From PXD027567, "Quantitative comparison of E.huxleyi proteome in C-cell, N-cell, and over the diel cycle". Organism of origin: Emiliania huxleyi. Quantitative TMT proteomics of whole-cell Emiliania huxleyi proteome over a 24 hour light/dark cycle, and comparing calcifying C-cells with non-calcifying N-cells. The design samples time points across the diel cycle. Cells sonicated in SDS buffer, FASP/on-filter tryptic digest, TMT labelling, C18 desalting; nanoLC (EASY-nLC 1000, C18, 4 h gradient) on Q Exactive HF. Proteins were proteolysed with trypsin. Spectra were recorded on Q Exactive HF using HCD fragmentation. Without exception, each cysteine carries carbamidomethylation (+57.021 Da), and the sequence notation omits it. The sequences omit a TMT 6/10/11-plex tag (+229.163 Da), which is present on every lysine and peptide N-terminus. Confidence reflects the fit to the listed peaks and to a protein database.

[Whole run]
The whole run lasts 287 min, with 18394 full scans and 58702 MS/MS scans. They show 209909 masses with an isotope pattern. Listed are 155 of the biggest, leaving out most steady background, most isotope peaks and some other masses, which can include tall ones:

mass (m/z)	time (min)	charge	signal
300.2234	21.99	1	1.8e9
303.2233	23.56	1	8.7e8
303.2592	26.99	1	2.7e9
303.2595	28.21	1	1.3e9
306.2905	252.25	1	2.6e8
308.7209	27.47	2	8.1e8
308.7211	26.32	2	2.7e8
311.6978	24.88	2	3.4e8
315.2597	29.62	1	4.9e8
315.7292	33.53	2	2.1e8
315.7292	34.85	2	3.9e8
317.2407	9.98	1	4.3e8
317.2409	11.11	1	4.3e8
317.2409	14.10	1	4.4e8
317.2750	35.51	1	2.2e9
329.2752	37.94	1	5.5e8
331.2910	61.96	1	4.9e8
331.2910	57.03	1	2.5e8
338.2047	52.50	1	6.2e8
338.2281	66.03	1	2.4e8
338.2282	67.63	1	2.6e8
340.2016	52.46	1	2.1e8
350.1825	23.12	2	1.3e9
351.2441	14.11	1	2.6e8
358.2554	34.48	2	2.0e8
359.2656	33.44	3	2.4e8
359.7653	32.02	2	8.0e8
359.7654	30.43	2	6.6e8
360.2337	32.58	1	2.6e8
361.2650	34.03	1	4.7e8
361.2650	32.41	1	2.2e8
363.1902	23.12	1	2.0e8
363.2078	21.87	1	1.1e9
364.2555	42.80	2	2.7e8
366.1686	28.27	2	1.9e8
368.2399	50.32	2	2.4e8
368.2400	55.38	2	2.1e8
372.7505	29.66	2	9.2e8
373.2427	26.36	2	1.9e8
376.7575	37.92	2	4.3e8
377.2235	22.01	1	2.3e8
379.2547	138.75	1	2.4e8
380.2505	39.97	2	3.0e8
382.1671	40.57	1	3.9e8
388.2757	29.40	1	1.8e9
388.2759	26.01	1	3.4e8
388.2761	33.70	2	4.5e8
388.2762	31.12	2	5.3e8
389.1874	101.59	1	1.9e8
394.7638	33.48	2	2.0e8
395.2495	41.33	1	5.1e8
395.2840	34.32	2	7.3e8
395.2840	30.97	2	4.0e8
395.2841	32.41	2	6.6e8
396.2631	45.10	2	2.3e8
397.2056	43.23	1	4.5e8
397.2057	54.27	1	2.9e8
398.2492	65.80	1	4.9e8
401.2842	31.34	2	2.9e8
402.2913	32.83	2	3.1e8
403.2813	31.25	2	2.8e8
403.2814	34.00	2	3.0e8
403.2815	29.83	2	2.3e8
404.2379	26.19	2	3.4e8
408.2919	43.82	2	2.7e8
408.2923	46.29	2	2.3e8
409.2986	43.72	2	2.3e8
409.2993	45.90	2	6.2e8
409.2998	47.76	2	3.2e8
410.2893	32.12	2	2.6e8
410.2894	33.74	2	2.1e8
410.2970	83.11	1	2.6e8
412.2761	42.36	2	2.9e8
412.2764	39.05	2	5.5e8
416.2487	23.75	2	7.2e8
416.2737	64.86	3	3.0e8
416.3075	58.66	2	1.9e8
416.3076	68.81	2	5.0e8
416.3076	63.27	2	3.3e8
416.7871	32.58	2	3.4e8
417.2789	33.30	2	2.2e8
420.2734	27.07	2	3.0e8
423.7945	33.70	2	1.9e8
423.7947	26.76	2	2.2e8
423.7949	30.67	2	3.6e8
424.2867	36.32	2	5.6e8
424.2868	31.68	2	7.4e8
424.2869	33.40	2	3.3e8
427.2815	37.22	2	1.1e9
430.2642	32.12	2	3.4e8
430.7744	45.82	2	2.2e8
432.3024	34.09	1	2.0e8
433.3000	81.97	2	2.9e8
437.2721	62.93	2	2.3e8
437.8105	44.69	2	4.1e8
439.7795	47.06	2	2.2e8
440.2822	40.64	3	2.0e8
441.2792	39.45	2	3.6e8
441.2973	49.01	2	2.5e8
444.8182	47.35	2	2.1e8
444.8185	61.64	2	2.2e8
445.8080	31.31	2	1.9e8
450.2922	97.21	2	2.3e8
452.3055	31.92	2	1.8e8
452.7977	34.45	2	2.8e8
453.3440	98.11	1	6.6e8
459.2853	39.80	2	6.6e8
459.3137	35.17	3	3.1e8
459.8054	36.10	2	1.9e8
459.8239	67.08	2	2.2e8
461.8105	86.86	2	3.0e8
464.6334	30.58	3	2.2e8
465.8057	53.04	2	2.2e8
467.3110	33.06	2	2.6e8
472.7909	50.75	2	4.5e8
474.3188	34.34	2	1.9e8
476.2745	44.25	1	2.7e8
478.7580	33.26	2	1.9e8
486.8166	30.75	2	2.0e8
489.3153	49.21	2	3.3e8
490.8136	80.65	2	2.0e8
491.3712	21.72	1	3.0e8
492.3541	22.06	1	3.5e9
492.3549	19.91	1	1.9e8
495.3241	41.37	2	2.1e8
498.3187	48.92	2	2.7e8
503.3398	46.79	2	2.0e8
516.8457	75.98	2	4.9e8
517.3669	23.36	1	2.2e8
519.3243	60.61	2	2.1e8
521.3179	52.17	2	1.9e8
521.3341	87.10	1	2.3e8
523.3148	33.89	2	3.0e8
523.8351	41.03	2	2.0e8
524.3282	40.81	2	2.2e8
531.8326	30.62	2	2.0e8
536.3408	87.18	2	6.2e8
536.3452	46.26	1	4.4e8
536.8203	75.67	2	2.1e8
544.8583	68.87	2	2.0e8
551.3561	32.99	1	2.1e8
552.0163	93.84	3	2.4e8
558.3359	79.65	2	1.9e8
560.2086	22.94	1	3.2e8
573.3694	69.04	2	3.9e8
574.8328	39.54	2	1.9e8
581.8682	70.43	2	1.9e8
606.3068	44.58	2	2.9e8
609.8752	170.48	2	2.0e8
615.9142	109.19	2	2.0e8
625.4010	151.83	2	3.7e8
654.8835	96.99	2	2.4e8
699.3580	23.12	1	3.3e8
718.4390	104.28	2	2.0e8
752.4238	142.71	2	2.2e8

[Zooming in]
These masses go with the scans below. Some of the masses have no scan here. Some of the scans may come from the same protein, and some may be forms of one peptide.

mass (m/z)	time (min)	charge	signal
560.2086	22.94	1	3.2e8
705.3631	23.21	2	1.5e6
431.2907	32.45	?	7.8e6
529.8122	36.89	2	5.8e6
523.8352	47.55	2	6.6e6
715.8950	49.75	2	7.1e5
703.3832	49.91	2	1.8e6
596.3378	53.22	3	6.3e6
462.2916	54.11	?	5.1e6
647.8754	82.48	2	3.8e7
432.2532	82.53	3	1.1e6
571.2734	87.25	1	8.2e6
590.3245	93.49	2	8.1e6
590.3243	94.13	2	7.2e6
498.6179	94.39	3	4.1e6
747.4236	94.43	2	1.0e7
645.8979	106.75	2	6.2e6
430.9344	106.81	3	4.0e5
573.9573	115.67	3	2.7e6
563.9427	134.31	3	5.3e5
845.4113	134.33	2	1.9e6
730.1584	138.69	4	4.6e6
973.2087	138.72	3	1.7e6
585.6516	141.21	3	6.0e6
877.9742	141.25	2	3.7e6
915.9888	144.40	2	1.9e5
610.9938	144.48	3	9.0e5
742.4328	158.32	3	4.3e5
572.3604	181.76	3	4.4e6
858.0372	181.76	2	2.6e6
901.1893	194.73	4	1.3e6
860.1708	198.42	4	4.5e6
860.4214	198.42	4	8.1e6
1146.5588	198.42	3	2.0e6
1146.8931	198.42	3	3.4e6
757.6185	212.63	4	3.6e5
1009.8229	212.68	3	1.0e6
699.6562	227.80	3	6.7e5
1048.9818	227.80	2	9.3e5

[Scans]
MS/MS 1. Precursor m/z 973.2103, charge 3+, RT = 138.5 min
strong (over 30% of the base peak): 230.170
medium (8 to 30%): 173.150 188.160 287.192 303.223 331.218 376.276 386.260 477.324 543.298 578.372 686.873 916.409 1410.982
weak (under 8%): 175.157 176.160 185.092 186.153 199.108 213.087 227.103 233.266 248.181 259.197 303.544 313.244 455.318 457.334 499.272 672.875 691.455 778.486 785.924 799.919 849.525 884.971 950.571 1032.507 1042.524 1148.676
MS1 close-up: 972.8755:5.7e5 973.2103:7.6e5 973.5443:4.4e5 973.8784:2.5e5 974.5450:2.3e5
Explained peaks:
* 376.276 = y1
* 477.324 = y2
* 578.372 = y3
* 691.455 = y4
* 778.486 = y5
* 849.525 = y6
* 950.571 = y7
* 1148.676 = y9
* 331.218 = b1
* 543.298 = b3
* 916.409 = b6
* 686.873 = b8²⁺
* 799.919 = b10²⁺
* 884.971 = b12²⁺
* 303.223 = a1
* 185.092 = internal PD-CO
* 199.108 = internal PT
* 213.087 = internal PD
* 227.103 = internal PE
* 455.318 = internal KP
* 457.334 = internal VK
* 230.170 = whole tag
Top candidate: TPDEEDVKPEVAPTTASLTTK selected as M+1
ID confidence: high, 99%

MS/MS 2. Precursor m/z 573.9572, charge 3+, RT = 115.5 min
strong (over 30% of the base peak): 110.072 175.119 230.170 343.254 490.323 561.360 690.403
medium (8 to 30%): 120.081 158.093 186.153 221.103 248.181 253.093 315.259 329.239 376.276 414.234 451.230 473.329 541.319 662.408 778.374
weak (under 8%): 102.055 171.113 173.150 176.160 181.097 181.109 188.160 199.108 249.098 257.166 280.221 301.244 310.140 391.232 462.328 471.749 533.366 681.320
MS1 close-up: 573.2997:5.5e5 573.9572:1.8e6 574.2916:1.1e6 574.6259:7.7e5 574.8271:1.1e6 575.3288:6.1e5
Explained peaks:
* 175.119 = y1
* 451.230 = y3
* 681.320 = y5
* 778.374 = y6
* 343.254 = b1
* 490.323 = b2
* 561.360 = b3
* 690.403 = b4
* 414.234 = b5²⁺
* 471.749 = b6²⁺
* 158.093 = y1-NH3
* 315.259 = a1
* 462.328 = a2
* 533.366 = a3
* 662.408 = a4
* 171.113 = internal PT-CO
* 181.097 = internal PT-H2O
* 199.108 = internal PT
* 253.093 = internal HD
* 102.055 = Imm-E
* 110.072 = Imm-H
* 120.081 = Imm-F
* 230.170 = whole tag
Top candidate: IFAEHDPTEFER
ID confidence: high, 99%

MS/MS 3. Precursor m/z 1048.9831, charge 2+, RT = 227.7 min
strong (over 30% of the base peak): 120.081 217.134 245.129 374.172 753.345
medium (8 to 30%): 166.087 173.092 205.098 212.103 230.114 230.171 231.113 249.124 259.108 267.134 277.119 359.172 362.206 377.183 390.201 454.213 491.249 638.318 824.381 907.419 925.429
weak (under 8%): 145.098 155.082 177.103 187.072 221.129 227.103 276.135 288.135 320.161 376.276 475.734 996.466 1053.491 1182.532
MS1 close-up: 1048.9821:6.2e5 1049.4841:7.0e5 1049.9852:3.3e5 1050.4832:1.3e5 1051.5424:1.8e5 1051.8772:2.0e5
Explained peaks:
* 166.087 = y1
* 267.134 = y2
* 390.201 = b1
* 491.249 = b2
* 638.318 = b3
* 753.345 = b4
* 824.381 = b5
* 925.429 = b6
* 996.466 = b7
* 1053.491 = b8
* 1182.532 = b9
* 249.124 = y2-H2O
* 320.161 = y3-H2O
* 377.183 = y4-H2O
* 907.419 = b6-H2O
* 362.206 = a1
* 145.098 = internal AT-CO
* 155.082 = internal AT-H2O
* 173.092 = internal AT
* 177.103 = internal FG-CO
* 187.072 = internal DA
* 205.098 = internal FG
* 212.103 = internal TAG-H2O
* 217.134 = internal PF-CO
* 227.103 = internal EP
* 230.114 = internal TAG
* 245.129 = internal PF
* 259.108 = internal FE-H2O
* 276.135 = internal FGA
* 277.119 = internal FE
* 374.172 = internal EPF
* 120.081 = Imm-F
* 230.171 = whole tag
Top candidate: CTFDATAGEPFEFGATF
ID confidence: high, 99%

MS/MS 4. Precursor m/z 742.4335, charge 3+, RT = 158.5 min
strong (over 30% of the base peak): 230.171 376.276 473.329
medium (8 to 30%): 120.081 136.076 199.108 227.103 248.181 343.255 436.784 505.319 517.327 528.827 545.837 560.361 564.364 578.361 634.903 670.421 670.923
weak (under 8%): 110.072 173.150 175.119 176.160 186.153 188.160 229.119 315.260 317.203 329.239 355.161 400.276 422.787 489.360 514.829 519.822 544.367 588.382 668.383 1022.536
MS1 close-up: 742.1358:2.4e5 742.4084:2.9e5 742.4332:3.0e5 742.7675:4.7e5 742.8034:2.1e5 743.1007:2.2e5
Explained peaks:
* 376.276 = y1
* 505.319 = y2
* 668.383 = y3
* 1022.536 = y6
* 343.255 = b1
* 517.327 = b5²⁺
* 545.837 = b6²⁺
* 315.260 = a1
* 355.161 = internal PEQ
* 120.081 = Imm-F
* 136.076 = Imm-Y
* 230.171 = whole tag
Top candidate: LKAFDGIPEQYEK
ID confidence: high, 99%

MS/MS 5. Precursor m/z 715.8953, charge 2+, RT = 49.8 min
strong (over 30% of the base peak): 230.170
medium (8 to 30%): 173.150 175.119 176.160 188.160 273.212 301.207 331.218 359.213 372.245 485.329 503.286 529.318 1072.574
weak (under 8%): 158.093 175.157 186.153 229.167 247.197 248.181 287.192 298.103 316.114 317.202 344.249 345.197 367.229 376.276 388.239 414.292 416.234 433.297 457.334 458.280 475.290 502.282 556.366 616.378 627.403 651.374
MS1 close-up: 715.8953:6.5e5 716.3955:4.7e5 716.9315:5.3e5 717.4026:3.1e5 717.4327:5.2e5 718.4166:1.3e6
Explained peaks:
* 175.119 = y1
* 416.234 = y8²⁺
* 1072.574 = y11
* 359.213 = b1
* 158.093 = y1-NH3
* 331.218 = a1
* 230.170 = whole tag
Top candidate: EPSGTGTLNAVR
ID confidence: medium, 70%
Could also be: none of these (very low, 30%)

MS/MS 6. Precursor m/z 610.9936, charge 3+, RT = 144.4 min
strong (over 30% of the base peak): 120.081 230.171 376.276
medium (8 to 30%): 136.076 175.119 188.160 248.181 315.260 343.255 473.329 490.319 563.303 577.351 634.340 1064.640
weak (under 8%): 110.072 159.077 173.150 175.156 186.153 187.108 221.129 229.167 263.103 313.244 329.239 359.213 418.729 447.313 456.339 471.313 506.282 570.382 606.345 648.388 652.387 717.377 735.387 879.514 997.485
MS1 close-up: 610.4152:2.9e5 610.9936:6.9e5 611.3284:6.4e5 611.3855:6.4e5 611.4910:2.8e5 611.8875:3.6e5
Explained peaks:
* 376.276 = y1
* 490.319 = y2
* 577.351 = y3
* 648.388 = y4
* 359.213 = b1
* 506.282 = b2
* 563.303 = b3
* 634.340 = b4
* 735.387 = b5
* 997.485 = b7
* 717.377 = b5-H2O
* 606.345 = a4
* 120.081 = Imm-F
* 230.171 = whole tag
Top candidate: EFGATFDVSASNK
ID confidence: high, 99%

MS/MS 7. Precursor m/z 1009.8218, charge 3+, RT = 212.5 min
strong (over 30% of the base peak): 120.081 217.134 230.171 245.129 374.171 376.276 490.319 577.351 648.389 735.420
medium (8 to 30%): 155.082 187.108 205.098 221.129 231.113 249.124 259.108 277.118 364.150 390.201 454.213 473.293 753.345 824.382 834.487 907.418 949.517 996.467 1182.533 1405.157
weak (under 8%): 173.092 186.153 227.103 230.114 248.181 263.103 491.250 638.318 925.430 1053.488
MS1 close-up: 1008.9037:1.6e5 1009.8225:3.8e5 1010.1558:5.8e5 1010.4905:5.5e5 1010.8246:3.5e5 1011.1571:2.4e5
Relative to scan 3, this peptide measures about 930.49 Da heavier. Shared peaks include scan 3's b2, b3, b4, b5, b6, b7, b8 and b9.
Explained peaks:
* 376.276 = y1
* 490.319 = y2
* 577.351 = y3
* 648.389 = y4
* 735.420 = y5
* 834.487 = y6
* 949.517 = y7
* 390.201 = b1
* 491.250 = b2
* 638.318 = b3
* 753.345 = b4
* 824.382 = b5
* 925.430 = b6
* 996.467 = b7
* 1053.488 = b8
* 1182.533 = b9
* 473.293 = y2-NH3
* 907.418 = b6-H2O
* 155.082 = internal AT-H2O
* 173.092 = internal AT
* 187.108 = internal VS
* 205.098 = internal FG
* 217.134 = internal PF-CO
* 221.129 = internal TF-CO
* 227.103 = internal EP
* 230.114 = internal TAG
* 231.113 = internal TF-H2O
* 245.129 = internal PF
* 249.124 = internal TF
* 259.108 = internal FE-H2O
* 263.103 = internal FD
* 277.118 = internal FE
* 364.150 = internal TFD
* 374.171 = internal EPF
* 120.081 = Imm-F
* 230.171 = whole tag
Top candidate: CTFDATAGEPFEFGATFDVSASNK
ID confidence: high, 99%

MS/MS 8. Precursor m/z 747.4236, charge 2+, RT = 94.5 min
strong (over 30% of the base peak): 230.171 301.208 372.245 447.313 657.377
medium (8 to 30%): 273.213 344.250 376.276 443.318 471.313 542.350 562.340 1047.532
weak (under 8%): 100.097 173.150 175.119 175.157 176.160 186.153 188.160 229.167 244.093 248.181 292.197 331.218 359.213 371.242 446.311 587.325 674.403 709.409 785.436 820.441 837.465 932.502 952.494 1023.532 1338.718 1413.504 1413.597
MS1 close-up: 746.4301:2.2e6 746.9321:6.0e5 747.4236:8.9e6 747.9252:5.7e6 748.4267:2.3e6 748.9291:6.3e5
Explained peaks:
* 376.276 = y1
* 447.313 = y2
* 562.340 = y3
* 709.409 = y4
* 837.465 = y5
* 952.494 = y6
* 1023.532 = y7
* 301.208 = b1
* 372.245 = b2
* 471.313 = b3
* 542.350 = b4
* 657.377 = b5
* 785.436 = b6
* 932.502 = b7
* 1047.532 = b8
* 820.441 = y5-NH3
* 273.213 = a1
* 344.250 = a2
* 443.318 = a3
* 244.093 = internal DQ
* 230.171 = whole tag
Top candidate: AAVADQFDAK
ID confidence: high, 99%

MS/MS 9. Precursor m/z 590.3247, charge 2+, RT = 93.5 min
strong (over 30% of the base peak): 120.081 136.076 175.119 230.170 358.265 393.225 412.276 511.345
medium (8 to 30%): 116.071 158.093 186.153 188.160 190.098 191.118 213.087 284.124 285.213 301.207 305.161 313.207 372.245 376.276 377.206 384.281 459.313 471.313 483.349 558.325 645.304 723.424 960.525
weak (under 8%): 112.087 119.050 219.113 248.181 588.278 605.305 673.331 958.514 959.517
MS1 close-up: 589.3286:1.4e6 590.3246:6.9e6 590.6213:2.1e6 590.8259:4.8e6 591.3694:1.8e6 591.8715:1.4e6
Explained peaks:
* 175.119 = y1
* 393.225 = y3
* 605.305 = y5
* 377.206 = b1
* 158.093 = y1-NH3
* 305.161 = y2-NH3
* 588.278 = y5-NH3
* 412.276 = b2-CH4SO
* 511.345 = b3-CH4SO
* 723.424 = b5-CH4SO
* 558.325 = precursor-CH4SO²⁺
* 284.124 = internal PDA
* 112.087 = Imm-R-NH3
* 120.081 = Imm-F
* 230.170 = whole tag
Top candidate: M(+15.99)VVPDAFR
ID confidence: high, 99%

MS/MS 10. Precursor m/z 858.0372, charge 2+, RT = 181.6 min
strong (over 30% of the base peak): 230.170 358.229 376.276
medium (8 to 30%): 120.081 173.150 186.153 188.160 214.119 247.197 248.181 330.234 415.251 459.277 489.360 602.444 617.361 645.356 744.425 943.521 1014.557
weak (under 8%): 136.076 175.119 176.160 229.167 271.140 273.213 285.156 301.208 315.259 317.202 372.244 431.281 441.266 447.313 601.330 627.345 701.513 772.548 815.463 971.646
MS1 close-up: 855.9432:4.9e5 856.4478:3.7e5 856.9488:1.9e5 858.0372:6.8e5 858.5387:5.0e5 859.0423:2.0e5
Explained peaks:
* 376.276 = y1
* 489.360 = y2
* 602.444 = y3
* 701.513 = y4
* 772.548 = y5
* 971.646 = y7
* 358.229 = b1
* 459.277 = b2
* 645.356 = b3
* 744.425 = b4
* 815.463 = b5
* 943.521 = b6
* 1014.557 = b7
* 441.266 = b2-H2O
* 627.345 = b3-H2O
* 330.234 = a1
* 431.281 = a2
* 617.361 = a3
* 271.140 = internal AQA
* 230.170 = whole tag
Top candidate: QTWVAQAVILK
ID confidence: high, 99%

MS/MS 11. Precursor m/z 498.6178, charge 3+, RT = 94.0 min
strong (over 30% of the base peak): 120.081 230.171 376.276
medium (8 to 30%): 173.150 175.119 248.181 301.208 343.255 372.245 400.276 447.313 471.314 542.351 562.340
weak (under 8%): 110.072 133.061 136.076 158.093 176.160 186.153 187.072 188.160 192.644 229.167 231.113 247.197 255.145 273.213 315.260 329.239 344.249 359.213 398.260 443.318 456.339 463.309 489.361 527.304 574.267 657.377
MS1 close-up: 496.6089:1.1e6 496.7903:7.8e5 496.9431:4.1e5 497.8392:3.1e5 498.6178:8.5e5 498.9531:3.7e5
Same neutral mass as scan 8, at another charge and at about the same time. The peaks in common include scan 8's b1, b2, b3, b4, b5, y1, y2 and y3.
Explained peaks:
* 376.276 = y1
* 447.313 = y2
* 562.340 = y3
* 301.208 = b1
* 372.245 = b2
* 471.314 = b3
* 542.351 = b4
* 657.377 = b5
* 273.213 = a1
* 344.249 = a2
* 443.318 = a3
* 187.072 = internal AD
* 120.081 = Imm-F
* 230.171 = whole tag
Top candidate: AAVADQFDAK
ID confidence: high, 99%

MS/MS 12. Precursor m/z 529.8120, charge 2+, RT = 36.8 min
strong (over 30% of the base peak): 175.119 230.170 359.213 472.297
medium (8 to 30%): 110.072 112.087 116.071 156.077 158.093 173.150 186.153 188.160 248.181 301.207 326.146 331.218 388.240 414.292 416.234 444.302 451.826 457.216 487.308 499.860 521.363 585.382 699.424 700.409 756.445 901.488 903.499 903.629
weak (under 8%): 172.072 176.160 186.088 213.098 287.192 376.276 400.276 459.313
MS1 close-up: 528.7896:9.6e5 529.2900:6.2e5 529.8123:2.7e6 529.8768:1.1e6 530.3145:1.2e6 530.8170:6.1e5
Explained peaks:
* 175.119 = y1
* 700.409 = y6
* 359.213 = b1
* 472.297 = b2
* 585.382 = b3
* 699.424 = b4
* 756.445 = b5
* 158.093 = y1-NH3
* 457.216 = y4-NH3
* 331.218 = a1
* 444.302 = a2
* 172.072 = internal NG
* 186.088 = internal GQ
* 112.087 = Imm-R-NH3
* 230.170 = whole tag
Top candidate: ELLNGQR
ID confidence: high, 99%

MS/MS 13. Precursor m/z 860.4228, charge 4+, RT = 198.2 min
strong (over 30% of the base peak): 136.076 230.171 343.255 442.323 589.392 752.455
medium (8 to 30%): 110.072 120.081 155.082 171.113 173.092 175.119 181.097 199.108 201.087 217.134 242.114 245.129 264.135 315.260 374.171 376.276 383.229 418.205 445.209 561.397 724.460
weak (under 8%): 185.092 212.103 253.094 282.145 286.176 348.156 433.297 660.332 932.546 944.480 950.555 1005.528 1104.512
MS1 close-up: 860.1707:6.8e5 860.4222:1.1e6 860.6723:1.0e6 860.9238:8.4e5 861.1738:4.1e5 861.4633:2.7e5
Explained peaks:
* 175.119 = y1
* 418.205 = y3
* 660.332 = y5
* 944.480 = y9
* 1104.512 = y10
* 343.255 = b1
* 442.323 = b2
* 589.392 = b3
* 752.455 = b4
* 950.555 = b6
* 932.546 = b6-H2O
* 315.260 = a1
* 561.397 = a3
* 724.460 = a4
* 155.082 = internal TA-H2O
* 171.113 = internal AV
* 173.092 = internal TA
* 181.097 = internal PT-H2O
* 199.108 = internal PT
* 201.087 = internal AE
* 217.134 = internal PF-CO
* 245.129 = internal PF
* 253.094 = internal HD
* 348.156 = internal FEA
* 374.171 = internal EPF
* 445.209 = internal PFEA
* 110.072 = Imm-H
* 120.081 = Imm-F
* 136.076 = Imm-Y
* 230.171 = whole tag
Top candidate: IVFYPTTGTAEEPFEAVHDCGAGVIEQDR selected as M+1
ID confidence: fairly high, 90%

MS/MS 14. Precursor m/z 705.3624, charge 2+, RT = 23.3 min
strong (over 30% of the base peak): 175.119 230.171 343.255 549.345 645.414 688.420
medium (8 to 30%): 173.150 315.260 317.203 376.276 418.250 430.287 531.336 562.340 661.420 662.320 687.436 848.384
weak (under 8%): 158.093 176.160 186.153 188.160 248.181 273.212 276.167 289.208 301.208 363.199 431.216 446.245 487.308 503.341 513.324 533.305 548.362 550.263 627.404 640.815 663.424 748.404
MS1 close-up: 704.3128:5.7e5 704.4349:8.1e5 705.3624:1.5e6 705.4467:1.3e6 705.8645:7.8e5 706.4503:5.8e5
Explained peaks:
* 376.276 = y1
* 562.340 = y3
* 748.404 = y5
* 317.203 = b1
* 446.245 = b2
* 662.320 = b4
* 848.384 = b6
* 487.308 = y2-H2O
* 289.208 = a1
* 418.250 = a2
* 230.171 = whole tag
Top candidate: SETDADGEK
ID confidence: high, 99%

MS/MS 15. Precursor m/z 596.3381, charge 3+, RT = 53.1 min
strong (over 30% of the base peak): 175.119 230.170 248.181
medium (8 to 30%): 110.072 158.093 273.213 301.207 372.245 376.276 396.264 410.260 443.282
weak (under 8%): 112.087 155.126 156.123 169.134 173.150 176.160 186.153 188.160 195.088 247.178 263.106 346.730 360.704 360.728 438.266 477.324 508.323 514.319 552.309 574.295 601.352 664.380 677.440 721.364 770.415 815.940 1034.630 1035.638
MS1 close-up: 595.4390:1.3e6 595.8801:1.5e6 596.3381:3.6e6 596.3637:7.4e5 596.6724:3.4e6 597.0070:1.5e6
Explained peaks: none
Top candidate: no reliable match

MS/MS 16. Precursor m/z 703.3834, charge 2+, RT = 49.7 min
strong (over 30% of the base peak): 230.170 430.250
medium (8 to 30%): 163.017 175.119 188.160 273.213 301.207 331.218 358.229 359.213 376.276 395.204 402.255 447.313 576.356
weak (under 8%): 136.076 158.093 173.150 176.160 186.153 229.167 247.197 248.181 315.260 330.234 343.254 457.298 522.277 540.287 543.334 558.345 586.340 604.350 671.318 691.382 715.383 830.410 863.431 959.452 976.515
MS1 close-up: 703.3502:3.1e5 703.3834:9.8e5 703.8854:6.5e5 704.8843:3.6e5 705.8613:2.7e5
Explained peaks:
* 376.276 = y1
* 447.313 = y2
* 576.356 = y3
* 691.382 = y4
* 863.431 = y6
* 976.515 = y7
* 301.207 = b1
* 430.250 = b2
* 543.334 = b3
* 715.383 = b5
* 830.410 = b6
* 959.452 = b7
* 558.345 = y3-H2O
* 273.213 = a1
* 402.255 = a2
* 230.170 = whole tag
Top candidate: AEIGDDEAK
ID confidence: high, 99%

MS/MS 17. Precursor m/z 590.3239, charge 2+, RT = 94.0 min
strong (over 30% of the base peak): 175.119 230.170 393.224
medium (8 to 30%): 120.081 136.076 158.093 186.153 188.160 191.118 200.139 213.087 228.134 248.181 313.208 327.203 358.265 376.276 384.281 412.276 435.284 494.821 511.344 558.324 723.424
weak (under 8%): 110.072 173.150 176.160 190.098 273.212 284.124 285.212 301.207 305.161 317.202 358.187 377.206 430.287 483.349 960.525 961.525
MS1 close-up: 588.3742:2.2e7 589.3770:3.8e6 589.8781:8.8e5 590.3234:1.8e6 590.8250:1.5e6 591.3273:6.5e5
Same precursor as scan 9. The peaks in common include scan 9's b1, y1 and y3.
Explained peaks:
* 175.119 = y1
* 393.224 = y3
* 377.206 = b1
* 158.093 = y1-NH3
* 305.161 = y2-NH3
* 412.276 = b2-CH4SO
* 511.344 = b3-CH4SO
* 723.424 = b5-CH4SO
* 558.324 = precursor-CH4SO²⁺
* 284.124 = internal PDA
* 120.081 = Imm-F
* 230.170 = whole tag
Top candidate: M(+15.99)VVPDAFR
ID confidence: fairly high, 90%

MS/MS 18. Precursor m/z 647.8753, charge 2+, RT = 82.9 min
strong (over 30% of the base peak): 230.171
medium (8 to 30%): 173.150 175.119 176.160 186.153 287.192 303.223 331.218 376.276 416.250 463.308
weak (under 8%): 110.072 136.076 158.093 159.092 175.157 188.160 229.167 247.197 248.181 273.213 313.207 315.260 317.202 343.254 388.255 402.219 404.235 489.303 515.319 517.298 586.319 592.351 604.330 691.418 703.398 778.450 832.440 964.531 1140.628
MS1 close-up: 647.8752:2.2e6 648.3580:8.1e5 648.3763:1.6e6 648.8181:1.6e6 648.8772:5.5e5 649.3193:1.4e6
Explained peaks:
* 376.276 = y1
* 463.308 = y2
* 592.351 = y3
* 691.418 = y4
* 778.450 = y5
* 964.531 = y6
* 331.218 = b1
* 517.298 = b2
* 604.330 = b3
* 703.398 = b4
* 832.440 = b5
* 586.319 = b3-H2O
* 303.223 = a1
* 489.303 = a2
* 159.092 = Imm-W
* 230.171 = whole tag
Top candidate: TWSVESK
ID confidence: high, 99%

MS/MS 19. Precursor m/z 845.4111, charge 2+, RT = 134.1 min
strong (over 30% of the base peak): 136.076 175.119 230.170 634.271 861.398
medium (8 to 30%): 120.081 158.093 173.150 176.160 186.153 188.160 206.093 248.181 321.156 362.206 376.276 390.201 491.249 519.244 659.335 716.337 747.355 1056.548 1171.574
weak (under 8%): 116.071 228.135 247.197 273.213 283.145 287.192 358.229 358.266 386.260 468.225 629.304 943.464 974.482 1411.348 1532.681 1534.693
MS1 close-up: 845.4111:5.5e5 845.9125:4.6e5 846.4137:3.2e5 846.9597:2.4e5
Explained peaks:
* 175.119 = y1
* 629.304 = y5
* 716.337 = y6
* 943.464 = y8
* 1056.548 = y9
* 1171.574 = y10
* 390.201 = b1
* 519.244 = b2
* 634.271 = b3
* 747.355 = b4
* 861.398 = b5
* 974.482 = b6
* 158.093 = y1-NH3
* 321.156 = y2-NH3
* 468.225 = y3-NH3
* 362.206 = a1
* 491.249 = a2
* 228.135 = internal IN
* 120.081 = Imm-F
* 136.076 = Imm-Y
* 230.170 = whole tag
Top candidate: CEDINISGSFYR
ID confidence: high, 99%

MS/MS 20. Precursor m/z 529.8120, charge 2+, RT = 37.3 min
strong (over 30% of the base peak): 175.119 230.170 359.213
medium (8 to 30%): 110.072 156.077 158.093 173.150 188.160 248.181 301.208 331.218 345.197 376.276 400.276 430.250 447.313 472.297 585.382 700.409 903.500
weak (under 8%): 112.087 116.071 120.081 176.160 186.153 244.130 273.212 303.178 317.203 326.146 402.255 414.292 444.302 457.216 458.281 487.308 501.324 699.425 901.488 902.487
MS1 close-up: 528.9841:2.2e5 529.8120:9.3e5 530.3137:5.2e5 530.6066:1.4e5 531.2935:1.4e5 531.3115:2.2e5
Same precursor as scan 12. The peaks in common include scan 12's b1, b2, b3, b4, y1 and y6.
Explained peaks:
* 175.119 = y1
* 303.178 = y2
* 700.409 = y6
* 359.213 = b1
* 472.297 = b2
* 585.382 = b3
* 699.425 = b4
* 158.093 = y1-NH3
* 457.216 = y4-NH3
* 331.218 = a1
* 444.302 = a2
* 112.087 = Imm-R-NH3
* 230.170 = whole tag
Top candidate: ELLNGQR
ID confidence: high, 99%

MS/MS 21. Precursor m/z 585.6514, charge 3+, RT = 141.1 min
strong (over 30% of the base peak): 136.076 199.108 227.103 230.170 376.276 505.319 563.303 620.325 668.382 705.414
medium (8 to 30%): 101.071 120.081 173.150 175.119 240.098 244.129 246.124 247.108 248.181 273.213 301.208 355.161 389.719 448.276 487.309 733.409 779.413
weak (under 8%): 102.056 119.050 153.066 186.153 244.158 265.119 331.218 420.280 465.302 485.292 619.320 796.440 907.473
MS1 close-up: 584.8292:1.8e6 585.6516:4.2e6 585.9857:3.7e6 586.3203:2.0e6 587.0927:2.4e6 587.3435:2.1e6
Compared with scan 4, the neutral mass is about 470.35 Da lighter. Shared peaks include scan 4's y1, y2 and y3.
Explained peaks:
* 376.276 = y1
* 505.319 = y2
* 668.382 = y3
* 796.440 = y4
* 301.208 = b1
* 448.276 = b2
* 563.303 = b3
* 620.325 = b4
* 733.409 = b5
* 487.309 = y2-H2O
* 244.158 = y2-H2O²⁺
* 779.413 = y4-NH3
* 389.719 = y4-H2O²⁺
* 907.473 = y5-H2O
* 273.213 = a1
* 420.280 = a2
* 705.414 = a5
* 199.108 = internal PE-CO
* 227.103 = internal PE
* 355.161 = internal PEQ
* 101.071 = Imm-Q
* 102.056 = Imm-E
* 120.081 = Imm-F
* 136.076 = Imm-Y
* 230.170 = whole tag
Top candidate: AFDGIPEQYEK
ID confidence: high, 99%

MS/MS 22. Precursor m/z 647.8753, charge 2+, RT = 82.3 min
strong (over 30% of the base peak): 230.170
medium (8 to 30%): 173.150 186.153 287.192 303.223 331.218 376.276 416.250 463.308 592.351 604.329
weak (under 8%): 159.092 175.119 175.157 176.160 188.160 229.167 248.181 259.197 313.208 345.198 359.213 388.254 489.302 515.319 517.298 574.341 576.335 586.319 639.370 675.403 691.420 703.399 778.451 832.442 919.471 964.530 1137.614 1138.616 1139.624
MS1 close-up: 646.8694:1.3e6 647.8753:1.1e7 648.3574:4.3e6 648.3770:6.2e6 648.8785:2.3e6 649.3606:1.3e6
Same precursor as scan 18. The peaks in common include that scan's b4, b5, y1, y2, y3, y4, y5 and y6.
Explained peaks:
* 376.276 = y1
* 463.308 = y2
* 592.351 = y3
* 691.420 = y4
* 778.451 = y5
* 964.530 = y6
* 331.218 = b1
* 517.298 = b2
* 604.329 = b3
* 703.399 = b4
* 832.442 = b5
* 919.471 = b6
* 574.341 = y3-H2O
* 586.319 = b3-H2O
* 303.223 = a1
* 489.302 = a2
* 576.335 = a3
* 675.403 = a4
* 159.092 = Imm-W
* 230.170 = whole tag
Top candidate: TWSVESK
ID confidence: high, 99%

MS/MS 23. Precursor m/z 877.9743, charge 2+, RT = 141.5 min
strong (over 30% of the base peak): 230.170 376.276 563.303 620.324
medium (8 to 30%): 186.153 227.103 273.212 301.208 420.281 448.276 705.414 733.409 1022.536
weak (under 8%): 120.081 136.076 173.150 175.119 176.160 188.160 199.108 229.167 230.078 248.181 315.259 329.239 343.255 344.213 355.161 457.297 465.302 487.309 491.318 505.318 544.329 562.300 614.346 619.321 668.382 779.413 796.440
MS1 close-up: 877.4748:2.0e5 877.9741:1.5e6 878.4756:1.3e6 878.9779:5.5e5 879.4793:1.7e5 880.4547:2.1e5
The same neutral mass as scan 21, at another charge and at about the same time. Recurring here: that scan's b2, b3, b4, b5, y1, y2, y3 and y4.
Explained peaks:
* 376.276 = y1
* 505.318 = y2
* 668.382 = y3
* 796.440 = y4
* 1022.536 = y6
* 301.208 = b1
* 448.276 = b2
* 563.303 = b3
* 620.324 = b4
* 733.409 = b5
* 487.309 = y2-H2O
* 779.413 = y4-NH3
* 273.212 = a1
* 420.281 = a2
* 705.414 = a5
* 199.108 = internal PE-CO
* 227.103 = internal PE
* 355.161 = internal PEQ
* 120.081 = Imm-F
* 136.076 = Imm-Y
* 230.170 = whole tag
Top candidate: AFDGIPEQYEK
ID confidence: high, 99%

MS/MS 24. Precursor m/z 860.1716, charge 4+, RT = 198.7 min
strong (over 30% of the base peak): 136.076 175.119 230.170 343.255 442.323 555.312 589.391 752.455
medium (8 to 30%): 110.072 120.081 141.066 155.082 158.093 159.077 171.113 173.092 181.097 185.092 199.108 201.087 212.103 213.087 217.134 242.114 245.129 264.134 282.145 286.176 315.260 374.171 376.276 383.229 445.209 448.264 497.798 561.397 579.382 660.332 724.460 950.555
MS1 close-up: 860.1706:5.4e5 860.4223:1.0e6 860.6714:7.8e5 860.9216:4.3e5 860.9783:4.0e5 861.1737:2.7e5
Explained peaks:
* 175.119 = y1
* 660.332 = y5
* 343.255 = b1
* 442.323 = b2
* 589.391 = b3
* 752.455 = b4
* 950.555 = b6
* 158.093 = y1-NH3
* 315.260 = a1
* 561.397 = a3
* 724.460 = a4
* 141.066 = internal TG-H2O
* 155.082 = internal TA-H2O
* 159.077 = internal TG
* 171.113 = internal AV
* 173.092 = internal TA
* 181.097 = internal PT-H2O
* 199.108 = internal PT
* 201.087 = internal AE
* 217.134 = internal PF-CO
* 245.129 = internal PF
* 374.171 = internal EPF
* 445.209 = internal PFEA
* 110.072 = Imm-H
* 120.081 = Imm-F
* 136.076 = Imm-Y
* 230.170 = whole tag
Top candidate: IVFYPTTGTAEEPFEAVHDCGAGVIEQDR
ID confidence: fairly high, 90%

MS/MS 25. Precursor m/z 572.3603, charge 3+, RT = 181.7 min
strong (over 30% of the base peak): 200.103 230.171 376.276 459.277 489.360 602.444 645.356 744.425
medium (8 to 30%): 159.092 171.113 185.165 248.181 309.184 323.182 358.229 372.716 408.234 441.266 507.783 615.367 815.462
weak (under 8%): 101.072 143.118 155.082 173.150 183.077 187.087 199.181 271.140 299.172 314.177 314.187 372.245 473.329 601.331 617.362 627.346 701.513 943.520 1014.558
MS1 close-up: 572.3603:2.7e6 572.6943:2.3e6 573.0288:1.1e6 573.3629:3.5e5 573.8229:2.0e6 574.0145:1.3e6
The same neutral mass as scan 10, at another charge and at about the same time. The peaks in common include scan 10's b4, b5, b6, b7, y1, y2, y3 and y4.
Explained peaks:
* 376.276 = y1
* 489.360 = y2
* 602.444 = y3
* 701.513 = y4
* 358.229 = b1
* 459.277 = b2
* 645.356 = b3
* 744.425 = b4
* 815.462 = b5
* 943.520 = b6
* 1014.558 = b7
* 441.266 = b2-H2O
* 627.346 = b3-H2O
* 617.362 = a3
* 143.118 = internal VA-CO
* 171.113 = internal VA
* 200.103 = internal AQ
* 271.140 = internal AQA
* 299.172 = internal VAQ
* 101.072 = Imm-Q
* 159.092 = Imm-W
* 230.171 = whole tag
Top candidate: QTWVAQAVILK
ID confidence: high, 99%

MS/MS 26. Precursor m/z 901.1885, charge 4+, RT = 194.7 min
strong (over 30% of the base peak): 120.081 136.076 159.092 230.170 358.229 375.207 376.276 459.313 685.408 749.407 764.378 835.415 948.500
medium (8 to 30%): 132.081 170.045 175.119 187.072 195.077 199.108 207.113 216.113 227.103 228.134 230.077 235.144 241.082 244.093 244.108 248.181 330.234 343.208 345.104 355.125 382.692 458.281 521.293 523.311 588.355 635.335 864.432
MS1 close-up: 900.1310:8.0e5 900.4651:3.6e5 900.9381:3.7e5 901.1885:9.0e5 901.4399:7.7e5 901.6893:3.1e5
Explained peaks:
* 376.276 = y1
* 523.311 = y2
* 749.407 = y4
* 375.207 = y4²⁺
* 864.432 = y5
* 358.229 = b1
* 521.293 = b2
* 635.335 = b3
* 764.378 = b4
* 835.415 = b5
* 948.500 = b6
* 459.313 = y2-CH4SO
* 588.355 = y3-CH4SO
* 685.408 = y4-CH4SO
* 343.208 = y4-CH4SO²⁺
* 330.234 = a1
* 187.072 = internal GE
* 199.108 = internal PE-CO
* 216.113 = internal GW-CO
* 227.103 = internal PE
* 228.134 = internal LN
* 230.077 = internal ND
* 244.093 = internal NE
* 244.108 = internal GW
* 345.104 = internal NDD
* 136.076 = Imm-Y
* 159.092 = Imm-W
* 230.170 = whole tag
Top candidate: QYNEALNDDGEVIGWQENVVYADPEM(+15.99)K selected as M+1
ID confidence: fairly high, 90%

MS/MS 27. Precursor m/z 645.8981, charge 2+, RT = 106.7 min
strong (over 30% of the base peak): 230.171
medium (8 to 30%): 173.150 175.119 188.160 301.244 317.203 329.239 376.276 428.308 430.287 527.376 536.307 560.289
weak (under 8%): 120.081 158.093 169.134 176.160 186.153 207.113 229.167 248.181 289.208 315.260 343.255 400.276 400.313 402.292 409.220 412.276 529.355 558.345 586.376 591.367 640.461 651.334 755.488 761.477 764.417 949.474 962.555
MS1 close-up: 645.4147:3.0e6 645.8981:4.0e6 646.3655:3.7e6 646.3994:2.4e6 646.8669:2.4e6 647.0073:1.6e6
Explained peaks:
* 376.276 = y1
* 536.307 = y2
* 651.334 = y3
* 764.417 = y4
* 962.555 = y6
* 329.239 = b1
* 428.308 = b2
* 527.376 = b3
* 640.461 = b4
* 755.488 = b5
* 301.244 = a1
* 400.313 = a2
* 230.171 = whole tag
Top candidate: VVVIDCK
ID confidence: high, 99%
Probable second peptide in the scan: SLVGLGGTK, charge 2, m/z 645.41; its peaks: b2 430.287, b3 529.355, b4 586.376, y4 591.367, y6 761.477

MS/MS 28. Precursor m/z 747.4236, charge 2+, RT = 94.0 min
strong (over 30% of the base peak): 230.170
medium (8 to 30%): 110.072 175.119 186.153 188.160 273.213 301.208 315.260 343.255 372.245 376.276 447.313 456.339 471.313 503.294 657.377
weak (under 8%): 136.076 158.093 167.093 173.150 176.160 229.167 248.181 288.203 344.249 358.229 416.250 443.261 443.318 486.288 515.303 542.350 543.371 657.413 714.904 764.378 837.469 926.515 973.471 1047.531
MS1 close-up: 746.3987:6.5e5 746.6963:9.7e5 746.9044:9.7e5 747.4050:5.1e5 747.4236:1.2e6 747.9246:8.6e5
Same precursor as scan 8. The peaks in common include scan 8's b2, b3, b4, b5, b8, y1, y2 and y5.
Explained peaks:
* 376.276 = y1
* 447.313 = y2
* 837.469 = y5
* 301.208 = b1
* 372.245 = b2
* 471.313 = b3
* 542.350 = b4
* 657.377 = b5
* 1047.531 = b8
* 273.213 = a1
* 344.249 = a2
* 443.318 = a3
* 230.170 = whole tag
Top candidate: AAVADQFDAK
ID confidence: high, 99%

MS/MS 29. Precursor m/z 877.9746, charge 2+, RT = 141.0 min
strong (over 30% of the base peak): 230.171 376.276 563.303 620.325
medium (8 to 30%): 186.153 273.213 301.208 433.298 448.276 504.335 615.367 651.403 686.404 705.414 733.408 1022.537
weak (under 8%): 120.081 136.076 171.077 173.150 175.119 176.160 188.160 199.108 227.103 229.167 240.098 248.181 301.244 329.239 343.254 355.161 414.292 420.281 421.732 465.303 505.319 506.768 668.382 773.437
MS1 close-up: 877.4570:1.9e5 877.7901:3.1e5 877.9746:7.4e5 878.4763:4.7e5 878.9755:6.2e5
Same precursor as scan 23. Recurring here: scan 23's b2, b3, b4, b5, y1, y2, y3 and y6.
Explained peaks:
* 376.276 = y1
* 505.319 = y2
* 668.382 = y3
* 1022.537 = y6
* 301.208 = b1
* 448.276 = b2
* 563.303 = b3
* 620.325 = b4
* 733.408 = b5
* 273.213 = a1
* 420.281 = a2
* 705.414 = a5
* 199.108 = internal PE-CO
* 227.103 = internal PE
* 355.161 = internal PEQ
* 120.081 = Imm-F
* 136.076 = Imm-Y
* 230.171 = whole tag
Top candidate: AFDGIPEQYEK
ID confidence: high, 99%

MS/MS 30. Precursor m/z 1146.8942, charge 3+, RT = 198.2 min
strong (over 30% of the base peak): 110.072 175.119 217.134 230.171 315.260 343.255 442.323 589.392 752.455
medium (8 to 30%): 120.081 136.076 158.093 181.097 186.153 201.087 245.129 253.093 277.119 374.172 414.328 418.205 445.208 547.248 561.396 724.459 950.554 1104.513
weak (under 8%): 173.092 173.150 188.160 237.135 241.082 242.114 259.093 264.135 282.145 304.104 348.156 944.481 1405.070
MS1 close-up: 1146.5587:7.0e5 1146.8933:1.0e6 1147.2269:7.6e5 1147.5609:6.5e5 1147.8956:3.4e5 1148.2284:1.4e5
Explained peaks:
* 175.119 = y1
* 418.205 = y3
* 547.248 = y4
* 944.481 = y9
* 1104.513 = y10
* 343.255 = b1
* 442.323 = b2
* 589.392 = b3
* 752.455 = b4
* 950.554 = b6
* 158.093 = y1-NH3
* 315.260 = a1
* 414.328 = a2
* 561.396 = a3
* 724.459 = a4
* 173.092 = internal TA
* 201.087 = internal AE
* 217.134 = internal PF-CO
* 237.135 = internal VH
* 241.082 = internal EE-H2O
* 245.129 = internal PF
* 253.093 = internal HD
* 259.093 = internal EE
* 277.119 = internal FE
* 348.156 = internal FEA
* 374.172 = internal EPF
* 445.208 = internal PFEA
* 110.072 = Imm-H
* 120.081 = Imm-F
* 136.076 = Imm-Y
* 230.171 = whole tag
Top candidate: IVFYPTTGTAEEPFEAVHDCGAGVIEQDR selected as M+1
ID confidence: fairly high, 90%

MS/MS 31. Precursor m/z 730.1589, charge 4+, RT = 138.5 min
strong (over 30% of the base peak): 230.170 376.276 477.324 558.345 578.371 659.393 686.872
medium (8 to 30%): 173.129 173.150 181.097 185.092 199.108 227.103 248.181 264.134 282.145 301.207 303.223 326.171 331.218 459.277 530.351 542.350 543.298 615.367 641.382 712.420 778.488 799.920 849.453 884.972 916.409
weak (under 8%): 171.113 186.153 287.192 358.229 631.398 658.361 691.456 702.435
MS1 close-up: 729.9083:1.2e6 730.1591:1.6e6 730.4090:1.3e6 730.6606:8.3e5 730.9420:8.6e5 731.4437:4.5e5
Explained peaks:
* 376.276 = y1
* 477.324 = y2
* 578.371 = y3
* 691.456 = y4
* 778.488 = y5
* 331.218 = b1
* 543.298 = b3
* 916.409 = b6
* 686.872 = b8²⁺
* 799.920 = b10²⁺
* 849.453 = b11²⁺
* 884.972 = b12²⁺
* 303.223 = a1
* 171.113 = internal VA
* 181.097 = internal PT-H2O
* 199.108 = internal PT
* 227.103 = internal PE
* 326.171 = internal PEV
* 230.170 = whole tag
Top candidate: TPDEEDVKPEVAPTTASLTTK selected as M+1
ID confidence: high, 99%

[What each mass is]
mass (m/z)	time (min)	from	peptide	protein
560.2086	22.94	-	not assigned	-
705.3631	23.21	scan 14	SETDADGEK	Uncharacterized protein (R1CII6)
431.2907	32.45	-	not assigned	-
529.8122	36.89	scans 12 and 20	ELLNGQR	60S ribosomal protein L13a (A0A7S3RJ88)
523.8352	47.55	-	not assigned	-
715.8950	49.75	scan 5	EPSGTGTLNAVR (uncertain)	Peptidyl-prolyl cis-trans isomerase (A0A6U8PGI0), if the peptide is right
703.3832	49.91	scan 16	AEIGDDEAK	Peptidyl-prolyl cis-trans isomerase (A0A6U8PGI0)
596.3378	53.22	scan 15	not assigned	-
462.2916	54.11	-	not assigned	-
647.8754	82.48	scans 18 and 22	TWSVESK	Uncharacterized protein (R1CII6)
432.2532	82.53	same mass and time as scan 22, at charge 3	TWSVESK	Uncharacterized protein (R1CII6)
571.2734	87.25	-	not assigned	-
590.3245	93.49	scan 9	M(+15.99)VVPDAFR	60S ribosomal protein L13a (A0A7S3RJ88)
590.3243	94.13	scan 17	M(+15.99)VVPDAFR	60S ribosomal protein L13a (A0A7S3RJ88)
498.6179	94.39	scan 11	AAVADQFDAK	60S ribosomal protein L13a (A0A7S3RJ88)
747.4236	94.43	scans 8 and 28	AAVADQFDAK	60S ribosomal protein L13a (A0A7S3RJ88)
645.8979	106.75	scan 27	VVVIDCK	60S ribosomal protein L13a (A0A7S3RJ88)
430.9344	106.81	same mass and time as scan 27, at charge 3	VVVIDCK	60S ribosomal protein L13a (A0A7S3RJ88)
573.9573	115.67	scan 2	IFAEHDPTEFER	Uncharacterized protein (R1CII6)
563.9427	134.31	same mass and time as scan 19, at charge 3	CEDINISGSFYR	60S ribosomal protein L13a (A0A7S3RJ88)
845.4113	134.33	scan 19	CEDINISGSFYR	60S ribosomal protein L13a (A0A7S3RJ88)
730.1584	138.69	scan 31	TPDEEDVKPEVAPTTASLTTK selected as M+1	Uncharacterized protein (R1CII6)
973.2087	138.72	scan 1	TPDEEDVKPEVAPTTASLTTK selected as M+1	Uncharacterized protein (R1CII6)
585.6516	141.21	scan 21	AFDGIPEQYEK	60S ribosomal protein L13a (A0A7S3RJ88)
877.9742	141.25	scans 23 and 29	AFDGIPEQYEK	60S ribosomal protein L13a (A0A7S3RJ88)
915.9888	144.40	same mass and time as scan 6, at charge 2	EFGATFDVSASNK	Uncharacterized protein (R1CII6)
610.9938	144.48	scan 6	EFGATFDVSASNK	Uncharacterized protein (R1CII6)
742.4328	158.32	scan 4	LKAFDGIPEQYEK	60S ribosomal protein L13a (A0A7S3RJ88)
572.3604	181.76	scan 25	QTWVAQAVILK	Uncharacterized protein (R1CII6)
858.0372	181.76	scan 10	QTWVAQAVILK	Uncharacterized protein (R1CII6)
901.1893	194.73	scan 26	QYNEALNDDGEVIGWQENVVYADPEM(+15.99)K selected as M+1	Uncharacterized protein (R1CII6)
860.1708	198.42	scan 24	IVFYPTTGTAEEPFEAVHDCGAGVIEQDR	Uncharacterized protein (R1CII6)
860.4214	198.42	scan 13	IVFYPTTGTAEEPFEAVHDCGAGVIEQDR selected as M+1	Uncharacterized protein (R1CII6)
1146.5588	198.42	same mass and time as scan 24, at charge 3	IVFYPTTGTAEEPFEAVHDCGAGVIEQDR	Uncharacterized protein (R1CII6)
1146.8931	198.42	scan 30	IVFYPTTGTAEEPFEAVHDCGAGVIEQDR selected as M+1	Uncharacterized protein (R1CII6)
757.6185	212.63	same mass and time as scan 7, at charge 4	CTFDATAGEPFEFGATFDVSASNK	Uncharacterized protein (R1CII6)
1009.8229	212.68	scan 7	CTFDATAGEPFEFGATFDVSASNK	Uncharacterized protein (R1CII6)
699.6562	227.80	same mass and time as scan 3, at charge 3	CTFDATAGEPFEFGATF	Uncharacterized protein (R1CII6)
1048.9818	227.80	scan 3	CTFDATAGEPFEFGATF	Uncharacterized protein (R1CII6)

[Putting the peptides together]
- Scans 1, 2, 3, 6, 7, 10, 13, 14, 18, 22, 24, 25, 26, 30 and 31: 10 peptides of Uncharacterized protein (EMIHUDRAFT_240483, R1CII6). These scans cover residues 6-96, 149-160, 283-298 and 337-357 of its 520 residues.
- Scans 4, 8, 9, 11, 12, 17, 19, 20, 21, 23, 27, 28 and 29: 7 peptides of 60S ribosomal protein L13a (EHUX00137_LOCUS3051, A0A7S3RJ88). These scans cover residues 19-25, 39-45, 51-62, 115-127, 131-138 and 196-205 of its 211 residues.